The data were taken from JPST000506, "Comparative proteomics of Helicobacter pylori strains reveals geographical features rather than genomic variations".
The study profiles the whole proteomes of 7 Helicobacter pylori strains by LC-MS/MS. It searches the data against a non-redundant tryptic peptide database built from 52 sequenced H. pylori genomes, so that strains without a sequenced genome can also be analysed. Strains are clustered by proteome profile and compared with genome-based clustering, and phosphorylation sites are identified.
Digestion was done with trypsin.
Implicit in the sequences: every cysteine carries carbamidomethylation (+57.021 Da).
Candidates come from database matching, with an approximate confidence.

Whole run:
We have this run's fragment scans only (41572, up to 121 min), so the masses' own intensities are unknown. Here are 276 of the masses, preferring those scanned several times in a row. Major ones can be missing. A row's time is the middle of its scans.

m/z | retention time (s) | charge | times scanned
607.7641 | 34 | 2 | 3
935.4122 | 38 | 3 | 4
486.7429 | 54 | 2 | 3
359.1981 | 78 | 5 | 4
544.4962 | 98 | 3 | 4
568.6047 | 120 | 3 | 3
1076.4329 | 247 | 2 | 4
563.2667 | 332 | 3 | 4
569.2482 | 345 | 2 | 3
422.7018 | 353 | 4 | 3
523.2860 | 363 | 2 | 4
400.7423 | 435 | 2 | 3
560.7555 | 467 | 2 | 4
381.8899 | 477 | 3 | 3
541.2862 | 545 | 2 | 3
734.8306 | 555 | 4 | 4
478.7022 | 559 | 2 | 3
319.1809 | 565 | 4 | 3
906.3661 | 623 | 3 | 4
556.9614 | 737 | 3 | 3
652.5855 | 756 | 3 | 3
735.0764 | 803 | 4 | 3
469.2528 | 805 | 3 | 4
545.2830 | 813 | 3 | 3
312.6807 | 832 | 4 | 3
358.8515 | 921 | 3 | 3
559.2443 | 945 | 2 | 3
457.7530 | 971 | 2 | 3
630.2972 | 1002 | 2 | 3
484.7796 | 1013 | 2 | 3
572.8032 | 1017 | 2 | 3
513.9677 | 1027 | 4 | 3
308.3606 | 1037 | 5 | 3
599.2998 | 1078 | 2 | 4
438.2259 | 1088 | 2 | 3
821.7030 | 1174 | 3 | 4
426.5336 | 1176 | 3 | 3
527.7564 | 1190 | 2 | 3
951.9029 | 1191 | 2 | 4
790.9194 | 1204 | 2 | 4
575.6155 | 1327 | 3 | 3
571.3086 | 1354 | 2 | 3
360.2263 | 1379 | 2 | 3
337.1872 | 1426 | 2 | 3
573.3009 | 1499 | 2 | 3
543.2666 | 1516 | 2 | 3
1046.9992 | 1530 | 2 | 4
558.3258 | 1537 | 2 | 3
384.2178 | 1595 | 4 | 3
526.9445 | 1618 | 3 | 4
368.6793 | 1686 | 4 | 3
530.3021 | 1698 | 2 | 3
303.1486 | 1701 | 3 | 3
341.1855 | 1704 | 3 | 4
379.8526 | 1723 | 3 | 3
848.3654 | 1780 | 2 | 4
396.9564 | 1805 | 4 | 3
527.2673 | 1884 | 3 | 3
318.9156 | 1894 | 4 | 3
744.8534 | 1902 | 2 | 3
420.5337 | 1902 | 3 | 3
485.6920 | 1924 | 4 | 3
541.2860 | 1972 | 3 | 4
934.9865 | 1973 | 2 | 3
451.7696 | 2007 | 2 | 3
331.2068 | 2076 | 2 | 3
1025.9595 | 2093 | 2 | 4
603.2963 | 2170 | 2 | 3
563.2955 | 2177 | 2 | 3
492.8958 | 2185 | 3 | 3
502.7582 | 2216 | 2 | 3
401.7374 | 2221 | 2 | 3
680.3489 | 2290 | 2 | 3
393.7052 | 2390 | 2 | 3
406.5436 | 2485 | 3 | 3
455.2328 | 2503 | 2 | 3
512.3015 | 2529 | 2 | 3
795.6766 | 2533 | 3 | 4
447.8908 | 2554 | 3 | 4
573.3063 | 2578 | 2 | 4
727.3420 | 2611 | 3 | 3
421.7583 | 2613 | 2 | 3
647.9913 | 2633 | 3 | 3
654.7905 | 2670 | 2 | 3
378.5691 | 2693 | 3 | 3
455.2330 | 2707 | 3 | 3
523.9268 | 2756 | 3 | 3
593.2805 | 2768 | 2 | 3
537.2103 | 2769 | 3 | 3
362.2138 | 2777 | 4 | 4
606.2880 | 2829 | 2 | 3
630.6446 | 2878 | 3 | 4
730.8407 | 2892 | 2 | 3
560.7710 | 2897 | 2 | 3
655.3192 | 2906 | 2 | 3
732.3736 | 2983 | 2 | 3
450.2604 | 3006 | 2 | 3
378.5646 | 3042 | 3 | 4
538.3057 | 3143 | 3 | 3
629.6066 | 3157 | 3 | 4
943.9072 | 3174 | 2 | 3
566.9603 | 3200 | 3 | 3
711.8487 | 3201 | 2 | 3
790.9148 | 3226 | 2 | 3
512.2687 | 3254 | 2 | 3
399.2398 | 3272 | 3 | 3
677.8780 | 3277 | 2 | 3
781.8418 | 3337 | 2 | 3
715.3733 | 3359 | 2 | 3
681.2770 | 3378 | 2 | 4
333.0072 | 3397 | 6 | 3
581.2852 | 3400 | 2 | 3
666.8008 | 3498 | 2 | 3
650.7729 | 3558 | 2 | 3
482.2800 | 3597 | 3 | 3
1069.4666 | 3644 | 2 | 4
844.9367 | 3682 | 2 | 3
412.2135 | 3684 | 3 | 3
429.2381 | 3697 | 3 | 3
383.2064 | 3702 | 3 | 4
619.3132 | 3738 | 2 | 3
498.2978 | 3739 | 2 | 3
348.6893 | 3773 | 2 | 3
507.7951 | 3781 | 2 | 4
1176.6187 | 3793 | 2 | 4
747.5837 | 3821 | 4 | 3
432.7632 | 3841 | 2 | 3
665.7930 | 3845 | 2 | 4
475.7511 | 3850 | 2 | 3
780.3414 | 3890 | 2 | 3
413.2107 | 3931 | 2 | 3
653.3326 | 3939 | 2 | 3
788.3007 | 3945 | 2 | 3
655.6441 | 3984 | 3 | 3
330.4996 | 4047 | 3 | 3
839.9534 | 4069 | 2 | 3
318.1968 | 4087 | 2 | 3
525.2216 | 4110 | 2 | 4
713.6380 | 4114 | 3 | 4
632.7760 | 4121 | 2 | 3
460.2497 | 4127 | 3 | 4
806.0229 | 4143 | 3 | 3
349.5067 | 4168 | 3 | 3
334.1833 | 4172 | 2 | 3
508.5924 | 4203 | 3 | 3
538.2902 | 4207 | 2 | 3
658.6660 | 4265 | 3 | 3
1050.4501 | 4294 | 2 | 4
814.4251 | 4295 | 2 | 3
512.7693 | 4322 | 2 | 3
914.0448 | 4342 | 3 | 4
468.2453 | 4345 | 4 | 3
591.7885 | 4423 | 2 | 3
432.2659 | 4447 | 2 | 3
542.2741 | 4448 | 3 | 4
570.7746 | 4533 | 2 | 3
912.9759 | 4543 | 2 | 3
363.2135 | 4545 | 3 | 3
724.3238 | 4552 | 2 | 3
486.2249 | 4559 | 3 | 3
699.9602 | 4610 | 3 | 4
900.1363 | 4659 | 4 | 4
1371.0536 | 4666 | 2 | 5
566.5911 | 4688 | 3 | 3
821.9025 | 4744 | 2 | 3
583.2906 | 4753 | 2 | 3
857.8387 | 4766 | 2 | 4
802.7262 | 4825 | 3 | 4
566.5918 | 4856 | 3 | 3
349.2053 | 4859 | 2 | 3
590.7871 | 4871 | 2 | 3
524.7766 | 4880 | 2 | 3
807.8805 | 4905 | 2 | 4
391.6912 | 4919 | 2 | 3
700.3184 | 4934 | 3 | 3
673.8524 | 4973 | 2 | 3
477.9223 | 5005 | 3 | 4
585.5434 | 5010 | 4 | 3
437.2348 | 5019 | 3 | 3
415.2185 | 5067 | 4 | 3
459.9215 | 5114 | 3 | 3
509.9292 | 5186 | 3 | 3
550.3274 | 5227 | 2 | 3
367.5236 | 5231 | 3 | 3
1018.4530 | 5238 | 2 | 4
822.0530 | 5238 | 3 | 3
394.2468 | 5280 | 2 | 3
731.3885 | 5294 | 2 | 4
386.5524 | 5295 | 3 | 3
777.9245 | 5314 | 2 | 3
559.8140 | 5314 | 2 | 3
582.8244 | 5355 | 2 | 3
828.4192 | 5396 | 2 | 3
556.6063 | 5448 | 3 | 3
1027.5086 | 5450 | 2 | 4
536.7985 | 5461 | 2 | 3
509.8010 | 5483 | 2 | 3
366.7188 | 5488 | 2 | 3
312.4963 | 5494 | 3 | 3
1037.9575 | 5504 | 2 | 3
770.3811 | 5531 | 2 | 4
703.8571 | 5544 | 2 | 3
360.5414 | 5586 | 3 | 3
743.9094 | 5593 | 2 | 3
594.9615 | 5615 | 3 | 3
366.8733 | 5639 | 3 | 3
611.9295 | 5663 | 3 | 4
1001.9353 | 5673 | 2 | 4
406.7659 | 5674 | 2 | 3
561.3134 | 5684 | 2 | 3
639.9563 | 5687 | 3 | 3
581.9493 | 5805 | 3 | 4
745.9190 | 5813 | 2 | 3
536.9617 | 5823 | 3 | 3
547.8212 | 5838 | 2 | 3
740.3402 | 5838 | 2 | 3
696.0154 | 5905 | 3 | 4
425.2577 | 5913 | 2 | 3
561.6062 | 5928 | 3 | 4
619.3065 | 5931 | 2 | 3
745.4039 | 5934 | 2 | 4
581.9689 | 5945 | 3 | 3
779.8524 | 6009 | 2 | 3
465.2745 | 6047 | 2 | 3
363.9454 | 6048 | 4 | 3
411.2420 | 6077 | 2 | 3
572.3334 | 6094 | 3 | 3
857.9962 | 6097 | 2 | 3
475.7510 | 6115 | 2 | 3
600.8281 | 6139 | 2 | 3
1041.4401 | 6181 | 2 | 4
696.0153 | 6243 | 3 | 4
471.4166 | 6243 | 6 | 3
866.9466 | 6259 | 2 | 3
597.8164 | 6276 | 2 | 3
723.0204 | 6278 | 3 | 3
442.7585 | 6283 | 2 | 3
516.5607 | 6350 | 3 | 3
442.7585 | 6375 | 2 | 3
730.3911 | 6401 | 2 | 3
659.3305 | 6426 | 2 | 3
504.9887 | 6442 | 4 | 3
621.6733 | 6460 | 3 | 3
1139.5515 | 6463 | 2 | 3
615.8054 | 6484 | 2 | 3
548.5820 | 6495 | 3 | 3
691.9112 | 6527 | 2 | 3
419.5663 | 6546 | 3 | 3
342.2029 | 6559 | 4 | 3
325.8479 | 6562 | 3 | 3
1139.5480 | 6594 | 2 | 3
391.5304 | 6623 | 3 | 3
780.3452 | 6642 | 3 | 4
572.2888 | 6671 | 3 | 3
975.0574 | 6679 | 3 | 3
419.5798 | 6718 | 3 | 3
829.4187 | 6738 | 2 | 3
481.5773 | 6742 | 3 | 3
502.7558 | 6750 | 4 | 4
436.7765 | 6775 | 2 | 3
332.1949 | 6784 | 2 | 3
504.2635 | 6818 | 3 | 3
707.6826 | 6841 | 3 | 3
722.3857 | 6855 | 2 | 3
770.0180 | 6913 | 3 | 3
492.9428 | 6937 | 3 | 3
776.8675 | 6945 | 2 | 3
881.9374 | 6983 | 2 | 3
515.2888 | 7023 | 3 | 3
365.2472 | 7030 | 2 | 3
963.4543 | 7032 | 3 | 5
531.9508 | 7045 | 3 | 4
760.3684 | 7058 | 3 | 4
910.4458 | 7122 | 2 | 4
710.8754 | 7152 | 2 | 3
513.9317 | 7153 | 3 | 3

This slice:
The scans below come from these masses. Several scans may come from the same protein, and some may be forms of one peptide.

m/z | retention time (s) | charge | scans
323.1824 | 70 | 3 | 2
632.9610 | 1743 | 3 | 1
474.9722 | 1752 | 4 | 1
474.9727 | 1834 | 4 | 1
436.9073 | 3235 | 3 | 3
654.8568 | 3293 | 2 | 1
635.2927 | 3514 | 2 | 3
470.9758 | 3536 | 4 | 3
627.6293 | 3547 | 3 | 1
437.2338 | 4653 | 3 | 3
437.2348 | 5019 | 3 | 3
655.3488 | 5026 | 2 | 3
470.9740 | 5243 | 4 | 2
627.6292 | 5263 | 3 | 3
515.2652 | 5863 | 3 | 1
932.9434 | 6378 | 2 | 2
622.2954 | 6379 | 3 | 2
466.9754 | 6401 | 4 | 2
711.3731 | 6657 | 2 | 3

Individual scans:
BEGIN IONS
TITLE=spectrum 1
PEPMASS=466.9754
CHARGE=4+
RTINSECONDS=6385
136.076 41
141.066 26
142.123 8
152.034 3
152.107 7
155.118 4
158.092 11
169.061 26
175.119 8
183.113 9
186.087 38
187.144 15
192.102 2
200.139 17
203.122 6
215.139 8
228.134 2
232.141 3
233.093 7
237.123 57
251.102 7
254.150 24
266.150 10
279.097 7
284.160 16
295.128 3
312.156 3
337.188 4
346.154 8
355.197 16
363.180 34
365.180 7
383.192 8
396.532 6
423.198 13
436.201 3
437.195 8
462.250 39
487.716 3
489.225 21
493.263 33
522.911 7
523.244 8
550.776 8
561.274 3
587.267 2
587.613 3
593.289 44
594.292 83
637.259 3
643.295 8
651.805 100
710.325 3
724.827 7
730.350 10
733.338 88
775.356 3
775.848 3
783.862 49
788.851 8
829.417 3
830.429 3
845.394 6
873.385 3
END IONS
Identified fragments:
- 136.076: imm(Y)
- 158.092: a2+
- 169.061: b2-NH3+
- 175.119: y1+
- 186.087: b2+
- 187.144: int(LT-CO)
- 200.139: int(NL-CO)
- 215.139: int(LT)
- 228.134: int(NL)
- 232.141: y2+
- 251.102: int(YD-CO)
- 279.097: int(YD)
- 346.154: y3-NH3+
- 363.180: y3+
- 383.192: b4-NH3+
- 396.532: y10+++
- 462.250: y4+
- 489.225: y12+++
- 493.263: y8++
- 522.911: y13+++
- 523.244: y13+++ 13C
- 550.776: y9++
- 593.289: y5+
- 594.292: y10++
- 643.295: y11-NH3++
- 651.805: y11++
- 724.827: y12-NH3++
- 730.350: y6+
- 733.338: y12++
- 783.862: y13++
- 829.417: y7+
First choice: ANLTYDSDRVHMVMGR
Match confidence: very strong
Alternatives: nothing close
Source protein: Outer membrane beta-barrel protein HofC (EC574_07940, A0A438TN65)

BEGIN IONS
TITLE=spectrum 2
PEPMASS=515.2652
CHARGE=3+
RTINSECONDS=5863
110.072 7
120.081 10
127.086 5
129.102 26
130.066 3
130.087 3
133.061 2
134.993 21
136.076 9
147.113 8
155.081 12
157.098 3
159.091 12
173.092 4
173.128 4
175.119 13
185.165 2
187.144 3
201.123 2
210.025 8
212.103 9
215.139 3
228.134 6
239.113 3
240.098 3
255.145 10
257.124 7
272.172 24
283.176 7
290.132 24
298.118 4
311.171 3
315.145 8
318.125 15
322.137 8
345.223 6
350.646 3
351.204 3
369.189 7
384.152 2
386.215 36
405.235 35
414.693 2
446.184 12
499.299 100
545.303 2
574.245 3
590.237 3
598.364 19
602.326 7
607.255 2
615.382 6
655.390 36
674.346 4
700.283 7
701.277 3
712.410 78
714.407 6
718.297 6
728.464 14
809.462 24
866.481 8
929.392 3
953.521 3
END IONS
Identified fragments:
- 159.091: imm(W)
- 175.119: y1+
- 212.103: int(GPG)
- 228.134: int(GGI)
- 255.145: y2-NH3+
- 272.172: y2+
- 290.132: a2+
- 318.125: b2+
- 369.189: y3-NH3+
- 386.215: y3+
- 446.184: b3+
- 499.299: y4+
- 574.245: b4+
- 700.283: b6-H2O+
- 701.277: b6-NH3+
- 718.297: b6+
- 929.392: b9+
First choice: MWQQSGPGGIINPR as its M+3 isotope
Match confidence: very strong
Alternatives: nothing close
Source protein: Outer membrane beta-barrel protein HofC (EC574_07940, A0A438TN65)

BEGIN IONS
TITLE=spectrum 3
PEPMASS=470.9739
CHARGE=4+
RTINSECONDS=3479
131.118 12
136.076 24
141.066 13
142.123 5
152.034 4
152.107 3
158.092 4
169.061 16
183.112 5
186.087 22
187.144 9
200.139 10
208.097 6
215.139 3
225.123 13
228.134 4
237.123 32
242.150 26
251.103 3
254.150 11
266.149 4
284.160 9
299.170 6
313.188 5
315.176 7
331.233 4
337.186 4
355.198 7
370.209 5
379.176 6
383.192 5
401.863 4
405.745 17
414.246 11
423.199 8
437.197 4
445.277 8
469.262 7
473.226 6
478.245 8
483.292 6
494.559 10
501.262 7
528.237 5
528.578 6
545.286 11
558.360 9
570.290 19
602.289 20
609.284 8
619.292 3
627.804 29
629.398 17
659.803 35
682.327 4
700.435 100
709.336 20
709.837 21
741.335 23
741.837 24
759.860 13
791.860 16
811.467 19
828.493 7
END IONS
Against scan 1, this peptide measures about 15.99 Da heavier. Shared peaks include scan 1's b2+. Shifted by that mass, divided by the ion's charge: scan 1's y3+ to 379.176, y4+ to 478.245, y5+ to 609.284, y8++ to 501.262, y10++ to 602.289.
Identified fragments:
- 136.076: imm(Y)
- 158.092: a2+
- 169.061: b2-NH3+
- 186.087: b2+
- 299.170: b3+
- 315.176: y3-CH4SO+
- 379.176: y3+
- 383.192: b4-NH3+
- 401.863: y10+++
- 414.246: y4-CH4SO+
- 469.262: y8-CH4SO++
- 478.245: y4+
- 494.559: y12+++
- 501.262: y8++
- 528.237: y13+++
- 545.286: y5-CH4SO+
- 570.290: y10-CH4SO++
- 602.289: y10++
- 609.284: y5+
- 627.804: y11-CH4SO++
- 659.803: y11++
- 709.336: y12-CH4SO++
- 709.837: y12-CH4SO++ 13C
- 741.335: y12++
- 741.837: y12++ 13C
- 759.860: y13-CH4SO++
- 791.860: y13++
First choice: ANLTYDSDRVHMVM(ox)GR
Match confidence: very strong
Alternatives: nothing close
Source protein: Outer membrane beta-barrel protein HofC (EC574_07940, A0A438TN65)
Probable second peptide in the scan: LQAALNLAK (2+, m/z 471.29): b2+ 242.150, b3+ 313.188, y3+ 331.233, y4+ 445.277, y5+ 558.360, y6+ 629.398, y7+ 700.435, y8+ 828.493

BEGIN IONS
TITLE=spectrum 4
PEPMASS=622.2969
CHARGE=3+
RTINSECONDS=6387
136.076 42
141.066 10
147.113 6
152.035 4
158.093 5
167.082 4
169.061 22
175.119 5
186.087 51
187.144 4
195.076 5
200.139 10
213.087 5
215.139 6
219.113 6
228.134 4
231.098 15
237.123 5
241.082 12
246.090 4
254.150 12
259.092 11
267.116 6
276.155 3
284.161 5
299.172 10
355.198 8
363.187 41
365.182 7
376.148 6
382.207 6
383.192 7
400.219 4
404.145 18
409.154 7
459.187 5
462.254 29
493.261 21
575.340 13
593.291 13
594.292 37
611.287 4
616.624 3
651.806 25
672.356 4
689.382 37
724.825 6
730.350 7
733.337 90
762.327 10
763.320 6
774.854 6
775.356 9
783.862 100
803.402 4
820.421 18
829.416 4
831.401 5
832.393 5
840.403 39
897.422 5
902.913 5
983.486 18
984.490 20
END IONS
The same neutral mass as scan 1, in a different charge state and at about the same time. Recurring here: scan 1's y5+, y6+, y7+, y8++, y10++, y11++, y12++ and y13++.
Identified fragments:
- 136.076: imm(Y)
- 158.093: a2+
- 169.061: b2-NH3+
- 175.119: y1+
- 186.087: b2+
- 187.144: int(LT-CO)
- 200.139: int(NL-CO)
- 215.139: int(LT)
- 228.134: int(NL)
- 299.172: b3+
- 382.207: b4-H2O+
- 383.192: b4-NH3+
- 400.219: b4+
- 462.254: y4+
- 493.261: y8++
- 593.291: y5+
- 594.292: y10++
- 616.624: p-NH3+++
- 651.806: y11++
- 724.825: y12-NH3++
- 730.350: y6+
- 733.337: y12++
- 774.854: y13-H2O++
- 775.356: y13-H2O++ 13C
- 783.862: y13++
- 829.416: y7+
- 831.401: y14-H2O++
- 840.403: y14++
- 897.422: y15++
First choice: ANLTYDSDRVHMVMGR
Match confidence: very strong
Alternatives: nothing close
Source protein: Outer membrane beta-barrel protein HofC (EC574_07940, A0A438TN65)
Probable second peptide in the scan: EEYMNLVSEK (2+, m/z 621.29): y1+ 147.113, b2+ 259.092, y2+ 276.155, y3+ 363.187, y5+ 575.340, y6+ 689.382, y7+ 820.421, y8+ 983.486

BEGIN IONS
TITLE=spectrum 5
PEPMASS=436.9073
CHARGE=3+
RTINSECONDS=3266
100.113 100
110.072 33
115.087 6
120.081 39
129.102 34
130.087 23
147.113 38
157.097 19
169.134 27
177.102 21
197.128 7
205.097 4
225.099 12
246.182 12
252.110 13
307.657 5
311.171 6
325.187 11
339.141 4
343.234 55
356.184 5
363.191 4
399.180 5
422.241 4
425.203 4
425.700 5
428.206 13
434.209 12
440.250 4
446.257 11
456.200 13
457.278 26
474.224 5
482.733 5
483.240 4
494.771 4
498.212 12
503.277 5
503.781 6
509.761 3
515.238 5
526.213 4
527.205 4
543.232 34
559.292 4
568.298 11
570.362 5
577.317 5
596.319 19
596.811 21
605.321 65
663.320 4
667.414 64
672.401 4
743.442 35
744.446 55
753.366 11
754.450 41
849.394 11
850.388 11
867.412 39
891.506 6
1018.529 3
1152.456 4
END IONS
Identified fragments:
- 110.072: imm(H)
- 120.081: imm(F)
- 129.102: a2+
- 130.087: y1-NH3+
- 147.113: y1+
- 157.097: b2+
- 169.134: int(PV-CO)
- 177.102: int(GF-CO)
- 197.128: int(PV)
- 205.097: int(GF)
- 225.099: int(HS)
- 246.182: y2+
- 252.110: int(NH)
- 311.171: int(NPV)
- 325.187: int(PIN)
- 339.141: int(NHS)
- 343.234: y3+
- 399.180: int(FNH)
- 422.241: int(PINP)
- 440.250: y4-NH3+
- 446.257: y8++
- 456.200: int(GFNH)
- 457.278: y4+
- 503.277: y9++
- 503.781: y9++ 13C
- 568.298: y10-NH3++
- 570.362: y5+
- 596.319: y11-H2O++
- 596.811: y11-NH3++
- 605.321: y11++
- 667.414: y6+
- 754.450: y7+
- 891.506: y8+
First choice: VGFNHSPINPVK
Match confidence: very strong
Alternatives: nothing close
Source protein: Outer membrane beta-barrel protein HofC (EC574_07940, A0A438TN65)

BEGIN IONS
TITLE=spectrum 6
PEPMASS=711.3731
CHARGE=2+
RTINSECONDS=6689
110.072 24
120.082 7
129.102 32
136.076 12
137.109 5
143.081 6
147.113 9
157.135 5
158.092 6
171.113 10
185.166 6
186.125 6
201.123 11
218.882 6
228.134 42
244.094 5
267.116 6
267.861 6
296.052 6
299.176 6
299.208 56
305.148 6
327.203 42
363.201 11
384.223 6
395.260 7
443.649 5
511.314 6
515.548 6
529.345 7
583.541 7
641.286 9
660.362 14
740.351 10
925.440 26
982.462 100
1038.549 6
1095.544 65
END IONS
Identified fragments:
- 136.076: imm(Y)
- 158.092: y1-NH3+
- 171.113: b2+
- 228.134: b3+
- 299.208: a4+
- 327.203: b4+
- 363.201: y3+
- 641.286: y5+
- 740.351: y6+
- 925.440: y8+
- 982.462: y9+
- 1095.544: y10+
First choice: LGGVLGGQVYDSTR
Match confidence: very strong
Alternatives: nothing close
Source protein: Outer membrane beta-barrel protein HofC (EC574_07940, A0A438TN65)

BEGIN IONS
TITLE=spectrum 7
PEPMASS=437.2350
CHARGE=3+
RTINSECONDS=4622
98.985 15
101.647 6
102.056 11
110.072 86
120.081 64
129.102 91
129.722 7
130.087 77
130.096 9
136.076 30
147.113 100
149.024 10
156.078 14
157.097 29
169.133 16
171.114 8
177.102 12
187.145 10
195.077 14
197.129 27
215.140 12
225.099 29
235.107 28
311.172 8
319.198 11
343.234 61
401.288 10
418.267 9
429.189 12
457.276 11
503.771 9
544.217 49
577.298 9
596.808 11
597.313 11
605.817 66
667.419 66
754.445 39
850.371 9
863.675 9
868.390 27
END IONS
Compared with scan 5, the neutral mass is about 0.98 Da heavier. The peaks in common include scan 5's b2+, y1+, y3+, y4+, y6+ and y7+. Shifted by that mass, divided by the ion's charge: scan 5's y9++ to 503.771, y11++ to 605.817.
Identified fragments:
- 110.072: imm(H)
- 120.081: imm(F)
- 129.102: a2+
- 130.087: y1-NH3+
- 147.113: y1+
- 157.097: b2+
- 169.133: int(PV-CO)
- 197.129: int(PV)
- 225.099: int(HS)
- 311.172: int(NPV)
- 343.234: y3+
- 457.276: y4+
- 503.771: y9++
- 577.298: y10++
- 596.808: y11-H2O++
- 597.313: y11-H2O++ 13C
- 605.817: y11++
- 667.419: y6+
- 754.445: y7+
First choice: VGFN(deam)HSPINPVK
Match confidence: strong
Alternatives: nothing close
Source protein: Outer membrane beta-barrel protein HofC (EC574_07940, A0A438TN65)

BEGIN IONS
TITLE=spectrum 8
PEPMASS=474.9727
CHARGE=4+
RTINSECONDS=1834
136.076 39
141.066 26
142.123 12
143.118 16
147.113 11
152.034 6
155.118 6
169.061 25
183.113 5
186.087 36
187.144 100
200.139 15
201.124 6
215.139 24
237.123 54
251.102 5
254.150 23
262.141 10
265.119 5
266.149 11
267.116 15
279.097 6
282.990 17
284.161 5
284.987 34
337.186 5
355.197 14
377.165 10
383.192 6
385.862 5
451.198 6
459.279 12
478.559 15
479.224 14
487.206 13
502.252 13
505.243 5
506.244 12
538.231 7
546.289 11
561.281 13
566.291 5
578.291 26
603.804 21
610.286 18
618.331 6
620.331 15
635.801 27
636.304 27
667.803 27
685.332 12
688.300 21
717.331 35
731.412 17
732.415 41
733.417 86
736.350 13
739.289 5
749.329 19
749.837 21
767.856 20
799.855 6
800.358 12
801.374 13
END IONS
Relative to scan 3, the neutral mass is about 16.00 Da heavier. The peaks in common include that scan's b2+. Shifted by that mass, divided by the ion's charge: scan 3's y10++ to 610.286, y11++ to 667.803, y12++ to 749.329, y13++ to 799.855.
Identified fragments:
- 136.076: imm(Y)
- 169.061: b2-NH3+
- 186.087: b2+
- 383.192: b4-NH3+
- 561.281: y5-CH4SO+
- 578.291: y10-CH4SO++
- 610.286: y10++
- 635.801: y11-CH4SO++
- 636.304: y11-CH4SO++ 13C
- 667.803: y11++
- 717.331: y12-CH4SO++
- 749.329: y12++
- 749.837: y12++ 13C
- 767.856: y13-CH4SO++
- 799.855: y13++
- 800.358: y13++ 13C
First choice: ANLTYDSDRVHM(ox)VM(ox)GR
Match confidence: strong
Alternatives: nothing close
Source protein: Outer membrane beta-barrel protein HofC (EC574_07940, A0A438TN65)

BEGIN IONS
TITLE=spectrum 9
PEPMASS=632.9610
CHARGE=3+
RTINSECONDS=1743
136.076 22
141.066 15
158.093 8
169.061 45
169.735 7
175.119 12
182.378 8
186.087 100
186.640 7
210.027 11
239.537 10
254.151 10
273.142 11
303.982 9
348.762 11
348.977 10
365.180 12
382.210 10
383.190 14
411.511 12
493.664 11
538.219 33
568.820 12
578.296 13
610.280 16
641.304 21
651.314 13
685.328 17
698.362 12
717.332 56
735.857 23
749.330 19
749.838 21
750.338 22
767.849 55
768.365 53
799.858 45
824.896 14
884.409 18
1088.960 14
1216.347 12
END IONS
The same neutral mass as scan 8, at another charge, but 2 min earlier. Shared peaks include scan 8's b2+, y10++, y12++ and y13++.
Identified fragments:
- 136.076: imm(Y)
- 158.093: a2+
- 169.061: b2-NH3+
- 175.119: y1+
- 186.087: b2+
- 382.210: b4-H2O+
- 383.190: b4-NH3+
- 610.280: y10++
- 717.332: y12-CH4SO++
- 749.330: y12++
- 749.838: y12++ 13C
- 750.338: y12++ 13C2
- 799.858: y13++
First choice: ANLTYDSDRVHM(ox)VM(ox)GR
Match confidence: strong
Alternatives: nothing close
Source protein: Outer membrane beta-barrel protein HofC (EC574_07940, A0A438TN65)

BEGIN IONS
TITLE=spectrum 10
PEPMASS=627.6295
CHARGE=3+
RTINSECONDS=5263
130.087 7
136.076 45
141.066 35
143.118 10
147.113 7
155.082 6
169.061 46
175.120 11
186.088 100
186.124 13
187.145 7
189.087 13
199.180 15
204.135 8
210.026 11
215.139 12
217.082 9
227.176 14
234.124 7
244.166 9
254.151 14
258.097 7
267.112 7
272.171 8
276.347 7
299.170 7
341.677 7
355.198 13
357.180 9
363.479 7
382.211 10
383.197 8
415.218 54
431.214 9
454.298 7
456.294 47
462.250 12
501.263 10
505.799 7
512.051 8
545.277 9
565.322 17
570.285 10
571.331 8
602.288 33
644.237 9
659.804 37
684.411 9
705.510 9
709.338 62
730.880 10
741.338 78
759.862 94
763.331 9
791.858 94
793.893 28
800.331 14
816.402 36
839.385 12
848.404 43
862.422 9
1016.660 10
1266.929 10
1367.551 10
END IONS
The same neutral mass as scan 3, in a different charge state, but 30 min later. A modification may sit on another residue here, which would move the fragments between the two sites. The peaks in common include that scan's b2+, b3+, y8++, y10++, y11++, y12++ and y13++.
Identified fragments:
- 136.076: imm(Y)
- 169.061: b2-NH3+
- 175.120: y1+
- 186.088: b2+
- 187.145: int(LT-CO)
- 215.139: int(LT)
- 299.170: b3+
- 382.211: b4-H2O+
- 383.197: b4-NH3+
- 462.250: y4+
- 501.263: y8++
- 545.277: b5-H2O+
- 602.288: y10++
- 659.804: y11++
- 709.338: y12-CH4SO++
- 741.338: y12++
- 759.862: b13++
- 791.858: y13++
- 816.402: y14-CH4SO++
- 839.385: y14-H2O++
- 848.404: y14++
First choice: ANLTYDSDRVHM(ox)VMGR
Match confidence: very strong
Alternatives: nothing close
Source protein: Outer membrane beta-barrel protein HofC (EC574_07940, A0A438TN65)

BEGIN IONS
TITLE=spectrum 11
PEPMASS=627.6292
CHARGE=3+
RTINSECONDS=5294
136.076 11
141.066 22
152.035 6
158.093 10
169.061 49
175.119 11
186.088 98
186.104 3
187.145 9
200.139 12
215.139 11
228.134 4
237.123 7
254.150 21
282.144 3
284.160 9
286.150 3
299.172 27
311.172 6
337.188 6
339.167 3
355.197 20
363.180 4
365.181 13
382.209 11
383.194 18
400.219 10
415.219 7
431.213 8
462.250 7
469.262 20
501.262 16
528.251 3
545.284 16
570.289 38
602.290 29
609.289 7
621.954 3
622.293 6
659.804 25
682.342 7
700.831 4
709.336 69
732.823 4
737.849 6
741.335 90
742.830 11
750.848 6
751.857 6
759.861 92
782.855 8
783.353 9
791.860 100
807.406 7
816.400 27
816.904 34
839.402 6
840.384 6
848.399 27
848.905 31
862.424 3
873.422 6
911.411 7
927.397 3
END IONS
The same neutral mass as scan 3, at another charge, but 30 min later. A modification may sit on another residue here, which would move the fragments between the two sites. Shared peaks include scan 3's b2+, b3+, y5+, y8++, y10++, y11++, y12++ and y13++.
Identified fragments:
- 136.076: imm(Y)
- 158.093: a2+
- 169.061: b2-NH3+
- 175.119: y1+
- 186.088: b2+
- 187.145: int(LT-CO)
- 200.139: int(NL-CO)
- 215.139: int(LT)
- 228.134: int(NL)
- 282.144: b3-NH3+
- 299.172: b3+
- 363.180: y3+
- 382.209: b4-H2O+
- 383.194: b4-NH3+
- 400.219: b4+
- 462.250: y4+
- 469.262: y8-CH4SO++
- 501.262: y8++
- 545.284: y5-CH4SO+
- 570.289: y10-CH4SO++
- 602.290: y10++
- 609.289: y5+
- 621.954: p-NH3+++
- 622.293: p-NH3+++ 13C
- 659.804: y11++
- 682.342: y6-CH4SO+
- 709.336: y12-CH4SO++
- 732.823: y12-NH3++
- 741.335: y12++
- 750.848: b13-H2O++
- 759.861: b13++
- 782.855: y13-H2O++
- 783.353: y13-NH3++
- 791.860: y13++
- 816.400: y14-CH4SO++
- 816.904: y14-CH4SO++ 13C
- 839.402: y14-H2O++
- 848.399: y14++
- 848.905: y14++ 13C
First choice: ANLTYDSDRVHM(ox)VMGR
Match confidence: very strong
Alternatives: nothing close
Source protein: Outer membrane beta-barrel protein HofC (EC574_07940, A0A438TN65)

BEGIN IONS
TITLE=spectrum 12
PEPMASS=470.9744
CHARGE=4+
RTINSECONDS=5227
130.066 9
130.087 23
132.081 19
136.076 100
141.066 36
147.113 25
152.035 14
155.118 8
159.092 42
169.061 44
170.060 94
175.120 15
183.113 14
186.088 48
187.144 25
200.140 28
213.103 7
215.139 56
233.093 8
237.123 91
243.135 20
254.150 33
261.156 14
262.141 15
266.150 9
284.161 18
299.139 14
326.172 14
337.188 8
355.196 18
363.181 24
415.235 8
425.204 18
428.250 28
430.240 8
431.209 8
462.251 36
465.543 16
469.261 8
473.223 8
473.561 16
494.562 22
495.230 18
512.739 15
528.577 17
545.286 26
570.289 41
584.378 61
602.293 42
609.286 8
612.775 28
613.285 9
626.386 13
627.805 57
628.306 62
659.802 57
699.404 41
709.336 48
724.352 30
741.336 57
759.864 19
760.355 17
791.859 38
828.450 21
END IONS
The same neutral mass as scan 10, at another charge. Shared peaks include scan 10's b2+, b13++, y1+, y4+, y10++, y11++, y12++ and y13++.
Identified fragments:
- 136.076: imm(Y)
- 169.061: b2-NH3+
- 175.120: y1+
- 186.088: b2+
- 363.181: y3+
- 462.251: y4+
- 494.562: y12+++
- 545.286: y5-CH4SO+
- 570.289: y10-CH4SO++
- 602.293: y10++
- 609.286: y5+
- 627.805: b11-H2O++
- 628.306: b11-H2O++ 13C
- 659.802: y11++
- 709.336: y12-CH4SO++
- 741.336: y12++
- 759.864: b13++
- 791.859: y13++
First choice: ANLTYDSDRVHM(ox)VMGR
Match confidence: very strong
Alternatives: nothing close
Source protein: Outer membrane beta-barrel protein HofC (EC574_07940, A0A438TN65)

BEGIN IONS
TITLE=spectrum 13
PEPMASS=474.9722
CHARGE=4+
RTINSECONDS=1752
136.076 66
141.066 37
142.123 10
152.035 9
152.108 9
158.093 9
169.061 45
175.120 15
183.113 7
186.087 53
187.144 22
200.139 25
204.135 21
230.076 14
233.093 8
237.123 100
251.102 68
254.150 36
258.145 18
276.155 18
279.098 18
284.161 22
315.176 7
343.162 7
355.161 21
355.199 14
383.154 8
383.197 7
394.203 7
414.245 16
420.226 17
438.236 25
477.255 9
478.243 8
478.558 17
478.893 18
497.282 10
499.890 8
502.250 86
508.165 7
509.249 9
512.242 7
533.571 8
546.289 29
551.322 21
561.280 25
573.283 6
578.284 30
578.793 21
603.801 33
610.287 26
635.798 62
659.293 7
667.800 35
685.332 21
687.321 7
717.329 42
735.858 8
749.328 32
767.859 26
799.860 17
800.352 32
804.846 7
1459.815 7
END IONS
Same neutral mass as scan 9, in a different charge state and at about the same time. Recurring here: scan 9's b2+, y1+, y10++, y12++ and y13++.
Identified fragments:
- 136.076: imm(Y)
- 158.093: a2+
- 169.061: b2-NH3+
- 175.120: y1+
- 186.087: b2+
- 315.176: y3-CH4SO+
- 383.197: b4-NH3+
- 414.245: y4-CH4SO+
- 478.243: y4+
- 499.890: y12+++
- 533.571: y13+++
- 561.280: y5-CH4SO+
- 578.284: y10-CH4SO++
- 610.287: y10++
- 635.798: y11-CH4SO++
- 659.293: y11-NH3++
- 667.800: y11++
- 717.329: y12-CH4SO++
- 749.328: y12++
- 767.859: y13-CH4SO++
- 799.860: y13++
First choice: ANLTYDSDRVHM(ox)VM(ox)GR
Match confidence: very strong
Alternatives: nothing close
Source protein: Outer membrane beta-barrel protein HofC (EC574_07940, A0A438TN65)

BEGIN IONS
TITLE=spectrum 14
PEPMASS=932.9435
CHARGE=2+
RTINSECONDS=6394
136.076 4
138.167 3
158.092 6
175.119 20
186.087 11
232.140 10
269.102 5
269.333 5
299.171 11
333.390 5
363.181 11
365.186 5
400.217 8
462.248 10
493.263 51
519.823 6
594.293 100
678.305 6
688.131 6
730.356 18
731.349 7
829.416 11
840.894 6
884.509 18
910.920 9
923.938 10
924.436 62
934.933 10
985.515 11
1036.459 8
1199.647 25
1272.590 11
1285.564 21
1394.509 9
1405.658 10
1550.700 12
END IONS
The same neutral mass as scan 1, at another charge and at about the same time. Shared peaks include that scan's y1+, y2+, y3+, y4+, y6+, y7+, y8++ and y10++.
Identified fragments:
- 136.076: imm(Y)
- 158.092: a2+
- 175.119: y1+
- 186.087: b2+
- 232.140: y2+
- 299.171: b3+
- 363.181: y3+
- 400.217: b4+
- 462.248: y4+
- 493.263: y8++
- 594.293: y10++
- 678.305: b6+
- 730.356: y6+
- 829.416: y7+
- 923.938: p-H2O++
- 924.436: p-NH3++
- 985.515: y8+
- 1036.459: b9+
- 1272.590: b11+
- 1285.564: y11-NH3+
First choice: ANLTYDSDRVHMVMGR
Match confidence: very strong
Alternatives: nothing close
Source protein: Outer membrane beta-barrel protein HofC (EC574_07940, A0A438TN65)

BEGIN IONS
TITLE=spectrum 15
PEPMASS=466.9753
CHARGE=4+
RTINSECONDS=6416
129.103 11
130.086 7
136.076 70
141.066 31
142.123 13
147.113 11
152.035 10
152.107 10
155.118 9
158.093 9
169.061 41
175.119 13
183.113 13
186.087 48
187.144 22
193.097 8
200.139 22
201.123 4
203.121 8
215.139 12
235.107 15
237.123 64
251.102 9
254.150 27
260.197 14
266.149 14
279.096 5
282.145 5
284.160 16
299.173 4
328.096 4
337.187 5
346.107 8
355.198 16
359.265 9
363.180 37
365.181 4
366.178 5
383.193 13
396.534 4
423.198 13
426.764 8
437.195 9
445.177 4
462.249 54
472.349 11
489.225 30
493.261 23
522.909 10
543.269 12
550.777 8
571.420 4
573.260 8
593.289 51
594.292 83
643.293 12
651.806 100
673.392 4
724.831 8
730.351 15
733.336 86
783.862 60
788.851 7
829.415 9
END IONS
Same neutral mass as scan 14, in a different charge state and at about the same time. The peaks in common include that scan's b3+, y1+, y3+, y4+, y6+, y7+, y8++ and y10++.
Identified fragments:
- 136.076: imm(Y)
- 158.093: a2+
- 169.061: b2-NH3+
- 175.119: y1+
- 186.087: b2+
- 187.144: int(LT-CO)
- 215.139: int(LT)
- 251.102: int(YD-CO)
- 279.096: int(YD)
- 282.145: b3-NH3+
- 299.173: b3+
- 363.180: y3+
- 383.193: b4-NH3+
- 396.534: y10+++
- 462.249: y4+
- 489.225: y12+++
- 493.261: y8++
- 522.909: y13+++
- 550.777: y9++
- 593.289: y5+
- 594.292: y10++
- 643.293: y11-NH3++
- 651.806: y11++
- 724.831: y12-NH3++
- 730.351: y6+
- 733.336: y12++
- 783.862: y13++
- 829.415: y7+
First choice: ANLTYDSDRVHMVMGR
Match confidence: very strong
Alternatives: nothing close
Source protein: Outer membrane beta-barrel protein HofC (EC574_07940, A0A438TN65)

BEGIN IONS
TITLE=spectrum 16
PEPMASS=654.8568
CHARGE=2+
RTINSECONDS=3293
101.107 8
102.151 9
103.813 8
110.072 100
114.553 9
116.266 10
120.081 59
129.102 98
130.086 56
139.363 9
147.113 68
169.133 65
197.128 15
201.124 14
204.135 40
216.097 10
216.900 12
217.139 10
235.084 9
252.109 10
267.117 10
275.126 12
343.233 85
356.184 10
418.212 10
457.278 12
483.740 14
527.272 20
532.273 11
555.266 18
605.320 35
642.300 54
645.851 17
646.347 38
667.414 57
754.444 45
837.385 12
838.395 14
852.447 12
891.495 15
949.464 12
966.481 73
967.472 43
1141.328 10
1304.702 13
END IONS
Same neutral mass as scan 5, at another charge and at about the same time. Shared peaks include scan 5's y1+, y3+, y4+, y6+, y7+, y8+ and y11++.
Identified fragments:
- 101.107: imm(K)
- 110.072: imm(H)
- 120.081: imm(F)
- 129.102: a2+
- 130.086: y1-NH3+
- 147.113: y1+
- 169.133: int(PV-CO)
- 197.128: int(PV)
- 252.109: int(NH)
- 343.233: y3+
- 418.212: b4+
- 457.278: y4+
- 483.740: b9++
- 527.272: a5+
- 532.273: b10++
- 555.266: b5+
- 605.320: y11++
- 642.300: b6+
- 645.851: p-H2O++
- 646.347: p-NH3++
- 667.414: y6+
- 754.444: y7+
- 852.447: b8+
- 891.495: y8+
- 949.464: b9-NH3+
- 966.481: b9+
First choice: VGFNHSPINPVK
Match confidence: very strong
Alternatives: nothing close
Source protein: Outer membrane beta-barrel protein HofC (EC574_07940, A0A438TN65)

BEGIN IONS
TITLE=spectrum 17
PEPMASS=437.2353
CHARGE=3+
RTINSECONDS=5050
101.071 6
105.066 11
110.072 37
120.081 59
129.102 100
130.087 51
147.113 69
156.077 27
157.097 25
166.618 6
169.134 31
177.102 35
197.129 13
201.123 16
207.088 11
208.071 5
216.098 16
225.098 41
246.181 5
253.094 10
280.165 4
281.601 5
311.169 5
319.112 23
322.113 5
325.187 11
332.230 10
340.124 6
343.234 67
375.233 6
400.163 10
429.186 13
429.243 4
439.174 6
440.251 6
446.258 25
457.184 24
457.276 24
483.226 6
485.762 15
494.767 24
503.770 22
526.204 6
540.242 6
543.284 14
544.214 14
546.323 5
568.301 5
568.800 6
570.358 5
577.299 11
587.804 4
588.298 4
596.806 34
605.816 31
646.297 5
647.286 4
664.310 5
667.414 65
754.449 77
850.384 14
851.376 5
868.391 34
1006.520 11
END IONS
Same precursor as scan 7, but 7 min later. Shared peaks include that scan's y1+, y3+, y4+, y6+, y7+, y9++, y10++ and y11++.
Identified fragments:
- 110.072: imm(H)
- 120.081: imm(F)
- 129.102: a2+
- 130.087: y1-NH3+
- 147.113: y1+
- 157.097: b2+
- 169.134: int(PV-CO)
- 197.129: int(PV)
- 207.088: int(HS-H2O)
- 225.098: int(HS)
- 246.181: y2+
- 253.094: int(N(deam)H)
- 311.169: int(NPV)
- 322.113: int(N(deam)HS-H2O)
- 325.187: int(PIN)
- 340.124: int(N(deam)HS)
- 343.234: y3+
- 400.163: int(FN(deam)H)
- 440.251: y4-NH3+
- 446.258: y8++
- 457.184: int(GFN(deam)H)
- 457.276: y4+
- 494.767: y9-H2O++
- 503.770: y9++
- 568.301: y10-H2O++
- 568.800: y10-H2O++ 13C
- 570.358: y5+
- 577.299: y10++
- 596.806: y11-H2O++
- 605.816: y11++
- 667.414: y6+
- 754.449: y7+
- 1006.520: y9+
First choice: VGFN(deam)HSPINPVK
Match confidence: very strong
Alternatives: nothing close
Source protein: Outer membrane beta-barrel protein HofC (EC574_07940, A0A438TN65)

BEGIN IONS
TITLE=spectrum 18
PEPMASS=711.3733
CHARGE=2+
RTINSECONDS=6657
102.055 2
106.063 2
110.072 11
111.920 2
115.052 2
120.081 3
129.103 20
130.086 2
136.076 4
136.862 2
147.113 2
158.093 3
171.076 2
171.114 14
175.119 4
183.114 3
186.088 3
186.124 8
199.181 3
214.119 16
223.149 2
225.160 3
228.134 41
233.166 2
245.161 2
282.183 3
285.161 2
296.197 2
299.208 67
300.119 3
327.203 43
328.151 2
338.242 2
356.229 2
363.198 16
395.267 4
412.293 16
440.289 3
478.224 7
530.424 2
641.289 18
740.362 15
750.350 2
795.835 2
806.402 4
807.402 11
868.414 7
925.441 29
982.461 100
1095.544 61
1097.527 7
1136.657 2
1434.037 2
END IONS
Same precursor as scan 6. The peaks in common include scan 6's b3+, b4+, y3+, y5+, y6+, y8+, y9+ and y10+.
Identified fragments:
- 115.052: int(GG)
- 136.076: imm(Y)
- 158.093: y1-NH3+
- 171.114: b2+
- 175.119: y1+
- 186.088: int(GQ)
- 214.119: int(GGV)
- 228.134: b3+
- 299.208: a4+
- 327.203: b4+
- 363.198: y3+
- 412.293: a5+
- 440.289: b5+
- 478.224: y4+
- 641.289: y5+
- 740.362: y6+
- 868.414: y7+
- 925.441: y8+
- 982.461: y9+
- 1095.544: y10+
First choice: LGGVLGGQVYDSTR
Match confidence: very strong
Alternatives: nothing close
Source protein: Outer membrane beta-barrel protein HofC (EC574_07940, A0A438TN65)

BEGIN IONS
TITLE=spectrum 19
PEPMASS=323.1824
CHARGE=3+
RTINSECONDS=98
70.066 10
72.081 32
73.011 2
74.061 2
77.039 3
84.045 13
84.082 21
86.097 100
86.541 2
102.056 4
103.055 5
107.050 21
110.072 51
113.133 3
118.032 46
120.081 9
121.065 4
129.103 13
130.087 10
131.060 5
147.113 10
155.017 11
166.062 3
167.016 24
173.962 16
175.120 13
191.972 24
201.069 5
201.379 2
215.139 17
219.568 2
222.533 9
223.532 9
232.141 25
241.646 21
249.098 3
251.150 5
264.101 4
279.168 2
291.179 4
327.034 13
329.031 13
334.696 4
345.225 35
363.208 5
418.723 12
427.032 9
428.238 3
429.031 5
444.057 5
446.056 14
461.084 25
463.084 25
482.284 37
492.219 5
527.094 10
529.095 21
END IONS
Identified fragments:
- 72.081: imm(V)
- 84.045: imm(E-H2O)
- 86.097: imm(L/I)
- 102.056: imm(E)
- 110.072: imm(H)
- 175.120: y1+
- 215.139: a2+
- 232.141: y2+
- 241.646: y4++
- 251.150: int(HL)
- 291.179: y5++
- 334.696: y6++
- 345.225: y3+
- 363.208: y7++
- 418.723: y8-H2O++
- 482.284: y4+
First choice: LEGSVHLGR
Match confidence: very strong
Alternatives: nothing close
Source protein: Outer membrane beta-barrel protein HofC (EC574_07940, A0A438TN65)

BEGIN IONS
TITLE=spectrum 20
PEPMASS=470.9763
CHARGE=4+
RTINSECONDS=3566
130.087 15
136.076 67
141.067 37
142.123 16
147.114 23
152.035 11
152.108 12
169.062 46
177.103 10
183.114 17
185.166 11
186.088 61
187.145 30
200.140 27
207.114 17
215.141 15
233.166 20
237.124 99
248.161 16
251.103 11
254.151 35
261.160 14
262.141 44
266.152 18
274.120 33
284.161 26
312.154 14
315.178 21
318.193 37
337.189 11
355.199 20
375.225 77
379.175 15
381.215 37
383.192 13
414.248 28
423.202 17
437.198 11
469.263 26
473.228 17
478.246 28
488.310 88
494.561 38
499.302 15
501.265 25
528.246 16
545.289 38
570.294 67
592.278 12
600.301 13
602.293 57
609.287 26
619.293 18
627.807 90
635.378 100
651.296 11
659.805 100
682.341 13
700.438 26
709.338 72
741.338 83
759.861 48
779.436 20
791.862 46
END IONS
The same precursor as scan 12, but 28 min earlier. A modification may sit on another residue here, which would move the fragments between the two sites. Shared peaks include scan 12's b2+, y5+, y10++, y11++, y12++, y12+++ and y13++.
Identified fragments:
- 136.076: imm(Y)
- 169.062: b2-NH3+
- 186.088: b2+
- 315.178: y3-CH4SO+
- 379.175: y3+
- 383.192: b4-NH3+
- 414.248: y4-CH4SO+
- 469.263: y8-CH4SO++
- 478.246: y4+
- 494.561: y12+++
- 501.265: y8++
- 528.246: y13+++
- 545.289: y5-CH4SO+
- 570.294: y10-CH4SO++
- 602.293: y10++
- 609.287: y5+
- 627.807: y11-CH4SO++
- 651.296: y11-NH3++
- 659.805: y11++
- 709.338: y12-CH4SO++
- 741.338: y12++
- 759.861: y13-CH4SO++
- 791.862: y13++
First choice: ANLTYDSDRVHMVM(ox)GR
Match confidence: very strong
Alternatives: nothing close
Source protein: Outer membrane beta-barrel protein HofC (EC574_07940, A0A438TN65)

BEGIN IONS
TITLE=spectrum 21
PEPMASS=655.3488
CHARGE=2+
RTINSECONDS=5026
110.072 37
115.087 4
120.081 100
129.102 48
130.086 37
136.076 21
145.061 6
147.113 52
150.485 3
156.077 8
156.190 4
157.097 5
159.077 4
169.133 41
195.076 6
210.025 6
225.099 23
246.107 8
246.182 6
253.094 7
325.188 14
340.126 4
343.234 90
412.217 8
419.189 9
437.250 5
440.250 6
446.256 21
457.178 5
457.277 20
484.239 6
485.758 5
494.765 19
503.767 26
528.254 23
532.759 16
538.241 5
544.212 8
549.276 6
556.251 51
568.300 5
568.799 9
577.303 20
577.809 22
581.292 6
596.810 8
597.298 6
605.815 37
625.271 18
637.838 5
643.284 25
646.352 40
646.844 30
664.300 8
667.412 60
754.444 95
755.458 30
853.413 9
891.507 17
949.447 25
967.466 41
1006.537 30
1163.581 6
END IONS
Same neutral mass as scan 7, at another charge, but 7 min later. The peaks in common include that scan's y1+, y3+, y4+, y6+, y7+, y9++, y10++ and y11++.
Identified fragments:
- 110.072: imm(H)
- 120.081: imm(F)
- 129.102: a2+
- 130.086: y1-NH3+
- 147.113: y1+
- 157.097: b2+
- 225.099: int(HS)
- 246.182: y2+
- 253.094: int(N(deam)H)
- 325.188: int(PIN)
- 340.126: int(N(deam)HS)
- 343.234: y3+
- 412.217: int(SPIN)
- 419.189: b4+
- 437.250: y8-H2O++
- 440.250: y4-NH3+
- 446.256: y8++
- 457.277: y4+
- 484.239: b9++
- 494.765: y9-H2O++
- 503.767: y9++
- 528.254: a5+
- 532.759: b10++
- 538.241: b5-H2O+
- 556.251: b5+
- 568.300: y10-H2O++
- 568.799: y10-NH3++
- 577.303: y10++
- 577.809: y10++ 13C
- 596.810: y11-H2O++
- 597.298: y11-NH3++
- 605.815: y11++
- 625.271: b6-H2O+
- 643.284: b6+
- 646.352: p-H2O++
- 646.844: p-NH3++
- 667.412: y6+
- 754.444: y7+
- 853.413: b8+
- 891.507: y8+
- 949.447: b9-H2O+
- 967.466: b9+
- 1006.537: y9+
- 1163.581: b11+
First choice: VGFN(deam)HSPINPVK
Match confidence: very strong
Alternatives: nothing close
Source protein: Outer membrane beta-barrel protein HofC (EC574_07940, A0A438TN65)

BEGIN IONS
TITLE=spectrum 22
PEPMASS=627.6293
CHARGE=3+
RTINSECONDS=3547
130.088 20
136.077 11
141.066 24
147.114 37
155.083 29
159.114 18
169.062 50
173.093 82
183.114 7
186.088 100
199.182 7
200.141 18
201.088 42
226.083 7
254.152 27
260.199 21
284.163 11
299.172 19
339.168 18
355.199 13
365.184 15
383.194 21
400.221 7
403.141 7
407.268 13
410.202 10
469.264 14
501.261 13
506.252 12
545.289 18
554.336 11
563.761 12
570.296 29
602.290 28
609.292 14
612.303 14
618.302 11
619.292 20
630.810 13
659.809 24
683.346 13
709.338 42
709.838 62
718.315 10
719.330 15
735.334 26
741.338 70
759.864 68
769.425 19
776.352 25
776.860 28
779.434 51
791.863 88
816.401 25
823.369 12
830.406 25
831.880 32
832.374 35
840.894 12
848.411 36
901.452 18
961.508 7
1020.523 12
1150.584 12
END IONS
The same precursor as scan 11, but 29 min earlier. The peaks in common include that scan's b13++, y5+, y8++, y10++, y11++, y12++, y13++ and y14++.
Identified fragments:
- 136.077: imm(Y)
- 169.062: b2-NH3+
- 186.088: b2+
- 299.172: b3+
- 383.194: b4-NH3+
- 400.221: b4+
- 469.264: y8-CH4SO++
- 501.261: y8++
- 545.289: y5-CH4SO+
- 570.296: y10-CH4SO++
- 602.290: y10++
- 609.292: y5+
- 659.809: y11++
- 709.338: y12-CH4SO++
- 709.838: y12-CH4SO++ 13C
- 741.338: y12++
- 759.864: b13++
- 791.863: y13++
- 816.401: y14-CH4SO++
- 848.411: y14++
First choice: ANLTYDSDRVHM(ox)VMGR
Match confidence: weak
Alternatives: ANLTYDSDRVHMVM(ox)GR - weak
The doubt is over which residue is modified.
Source protein: Outer membrane beta-barrel protein HofC (EC574_07940, A0A438TN65)

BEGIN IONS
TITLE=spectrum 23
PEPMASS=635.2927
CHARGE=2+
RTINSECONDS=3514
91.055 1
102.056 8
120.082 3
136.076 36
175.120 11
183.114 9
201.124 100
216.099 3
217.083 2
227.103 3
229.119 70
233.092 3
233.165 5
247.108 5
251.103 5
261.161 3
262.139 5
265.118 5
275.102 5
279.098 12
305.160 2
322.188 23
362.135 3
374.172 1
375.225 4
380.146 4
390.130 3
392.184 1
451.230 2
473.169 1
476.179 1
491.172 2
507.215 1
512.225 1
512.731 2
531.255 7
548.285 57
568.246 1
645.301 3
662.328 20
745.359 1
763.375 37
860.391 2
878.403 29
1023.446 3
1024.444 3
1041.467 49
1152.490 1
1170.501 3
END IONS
Identified fragments:
- 102.056: imm(E)
- 120.082: imm(F)
- 136.076: imm(Y)
- 175.120: y1+
- 201.124: a2+
- 216.099: int(TN)
- 217.083: int(DT)
- 227.103: int(PE)
- 229.119: b2+
- 251.103: int(YD-CO)
- 279.098: int(YD)
- 305.160: y2-NH3+
- 322.188: y2+
- 362.135: int(YDT-H2O)
- 374.172: b3-H2O+
- 380.146: int(YDT)
- 392.184: b3+
- 451.230: y3+
- 507.215: b4+
- 531.255: y4-NH3+
- 548.285: y4+
- 645.301: y5-NH3+
- 662.328: y5+
- 745.359: y6-H2O+
- 763.375: y6+
- 860.391: y7-H2O+
- 878.403: y7+
- 1024.444: y8-NH3+
- 1041.467: y8+
- 1152.490: y9-H2O+
- 1170.501: y9+
First choice: VEYDTNPEFR
Match confidence: very strong
Alternatives: nothing close
Source protein: a variant or close relative of Outer membrane beta-barrel protein HofC (EC574_07940, A0A438TN65)

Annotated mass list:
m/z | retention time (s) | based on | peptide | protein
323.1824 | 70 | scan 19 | LEGSVHLGR | Outer membrane beta-barrel protein HofC (A0A438TN65)
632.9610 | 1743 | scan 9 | ANLTYDSDRVHM(ox)VM(ox)GR | Outer membrane beta-barrel protein HofC (A0A438TN65)
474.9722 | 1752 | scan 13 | ANLTYDSDRVHM(ox)VM(ox)GR | Outer membrane beta-barrel protein HofC (A0A438TN65)
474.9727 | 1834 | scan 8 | ANLTYDSDRVHM(ox)VM(ox)GR | Outer membrane beta-barrel protein HofC (A0A438TN65)
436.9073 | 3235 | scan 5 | VGFNHSPINPVK | Outer membrane beta-barrel protein HofC (A0A438TN65)
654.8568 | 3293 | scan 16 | VGFNHSPINPVK | Outer membrane beta-barrel protein HofC (A0A438TN65)
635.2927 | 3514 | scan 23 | VEYDTNPEFR | a variant or close relative of Outer membrane beta-barrel protein HofC (A0A438TN65)
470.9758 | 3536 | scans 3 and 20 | ANLTYDSDRVHMVM(ox)GR | Outer membrane beta-barrel protein HofC (A0A438TN65)
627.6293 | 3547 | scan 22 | ANLTYDSDRVHM(ox)VMGR (site uncertain) | Outer membrane beta-barrel protein HofC (A0A438TN65)
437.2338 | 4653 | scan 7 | VGFN(deam)HSPINPVK | Outer membrane beta-barrel protein HofC (A0A438TN65)
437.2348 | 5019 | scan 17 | VGFN(deam)HSPINPVK | Outer membrane beta-barrel protein HofC (A0A438TN65)
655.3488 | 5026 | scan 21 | VGFN(deam)HSPINPVK | Outer membrane beta-barrel protein HofC (A0A438TN65)
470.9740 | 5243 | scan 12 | ANLTYDSDRVHM(ox)VMGR | Outer membrane beta-barrel protein HofC (A0A438TN65)
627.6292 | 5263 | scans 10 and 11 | ANLTYDSDRVHM(ox)VMGR | Outer membrane beta-barrel protein HofC (A0A438TN65)
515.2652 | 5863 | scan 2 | MWQQSGPGGIINPR as its M+3 isotope | Outer membrane beta-barrel protein HofC (A0A438TN65)
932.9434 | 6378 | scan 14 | ANLTYDSDRVHMVMGR | Outer membrane beta-barrel protein HofC (A0A438TN65)
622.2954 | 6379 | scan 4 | ANLTYDSDRVHMVMGR | Outer membrane beta-barrel protein HofC (A0A438TN65)
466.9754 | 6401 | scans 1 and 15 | ANLTYDSDRVHMVMGR | Outer membrane beta-barrel protein HofC (A0A438TN65)
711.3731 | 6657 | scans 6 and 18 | LGGVLGGQVYDSTR | Outer membrane beta-barrel protein HofC (A0A438TN65)

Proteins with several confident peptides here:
- Scans 1, 2, 3, 4, 5, 6, 7, 8, 9, 10, 11, 12, 13, 14, 15, 16, 17, 18, 19, 20, 21, 22 and 23: 6 peptides of Outer membrane beta-barrel protein HofC (EC574_07940, A0A438TN65) or of its close relatives.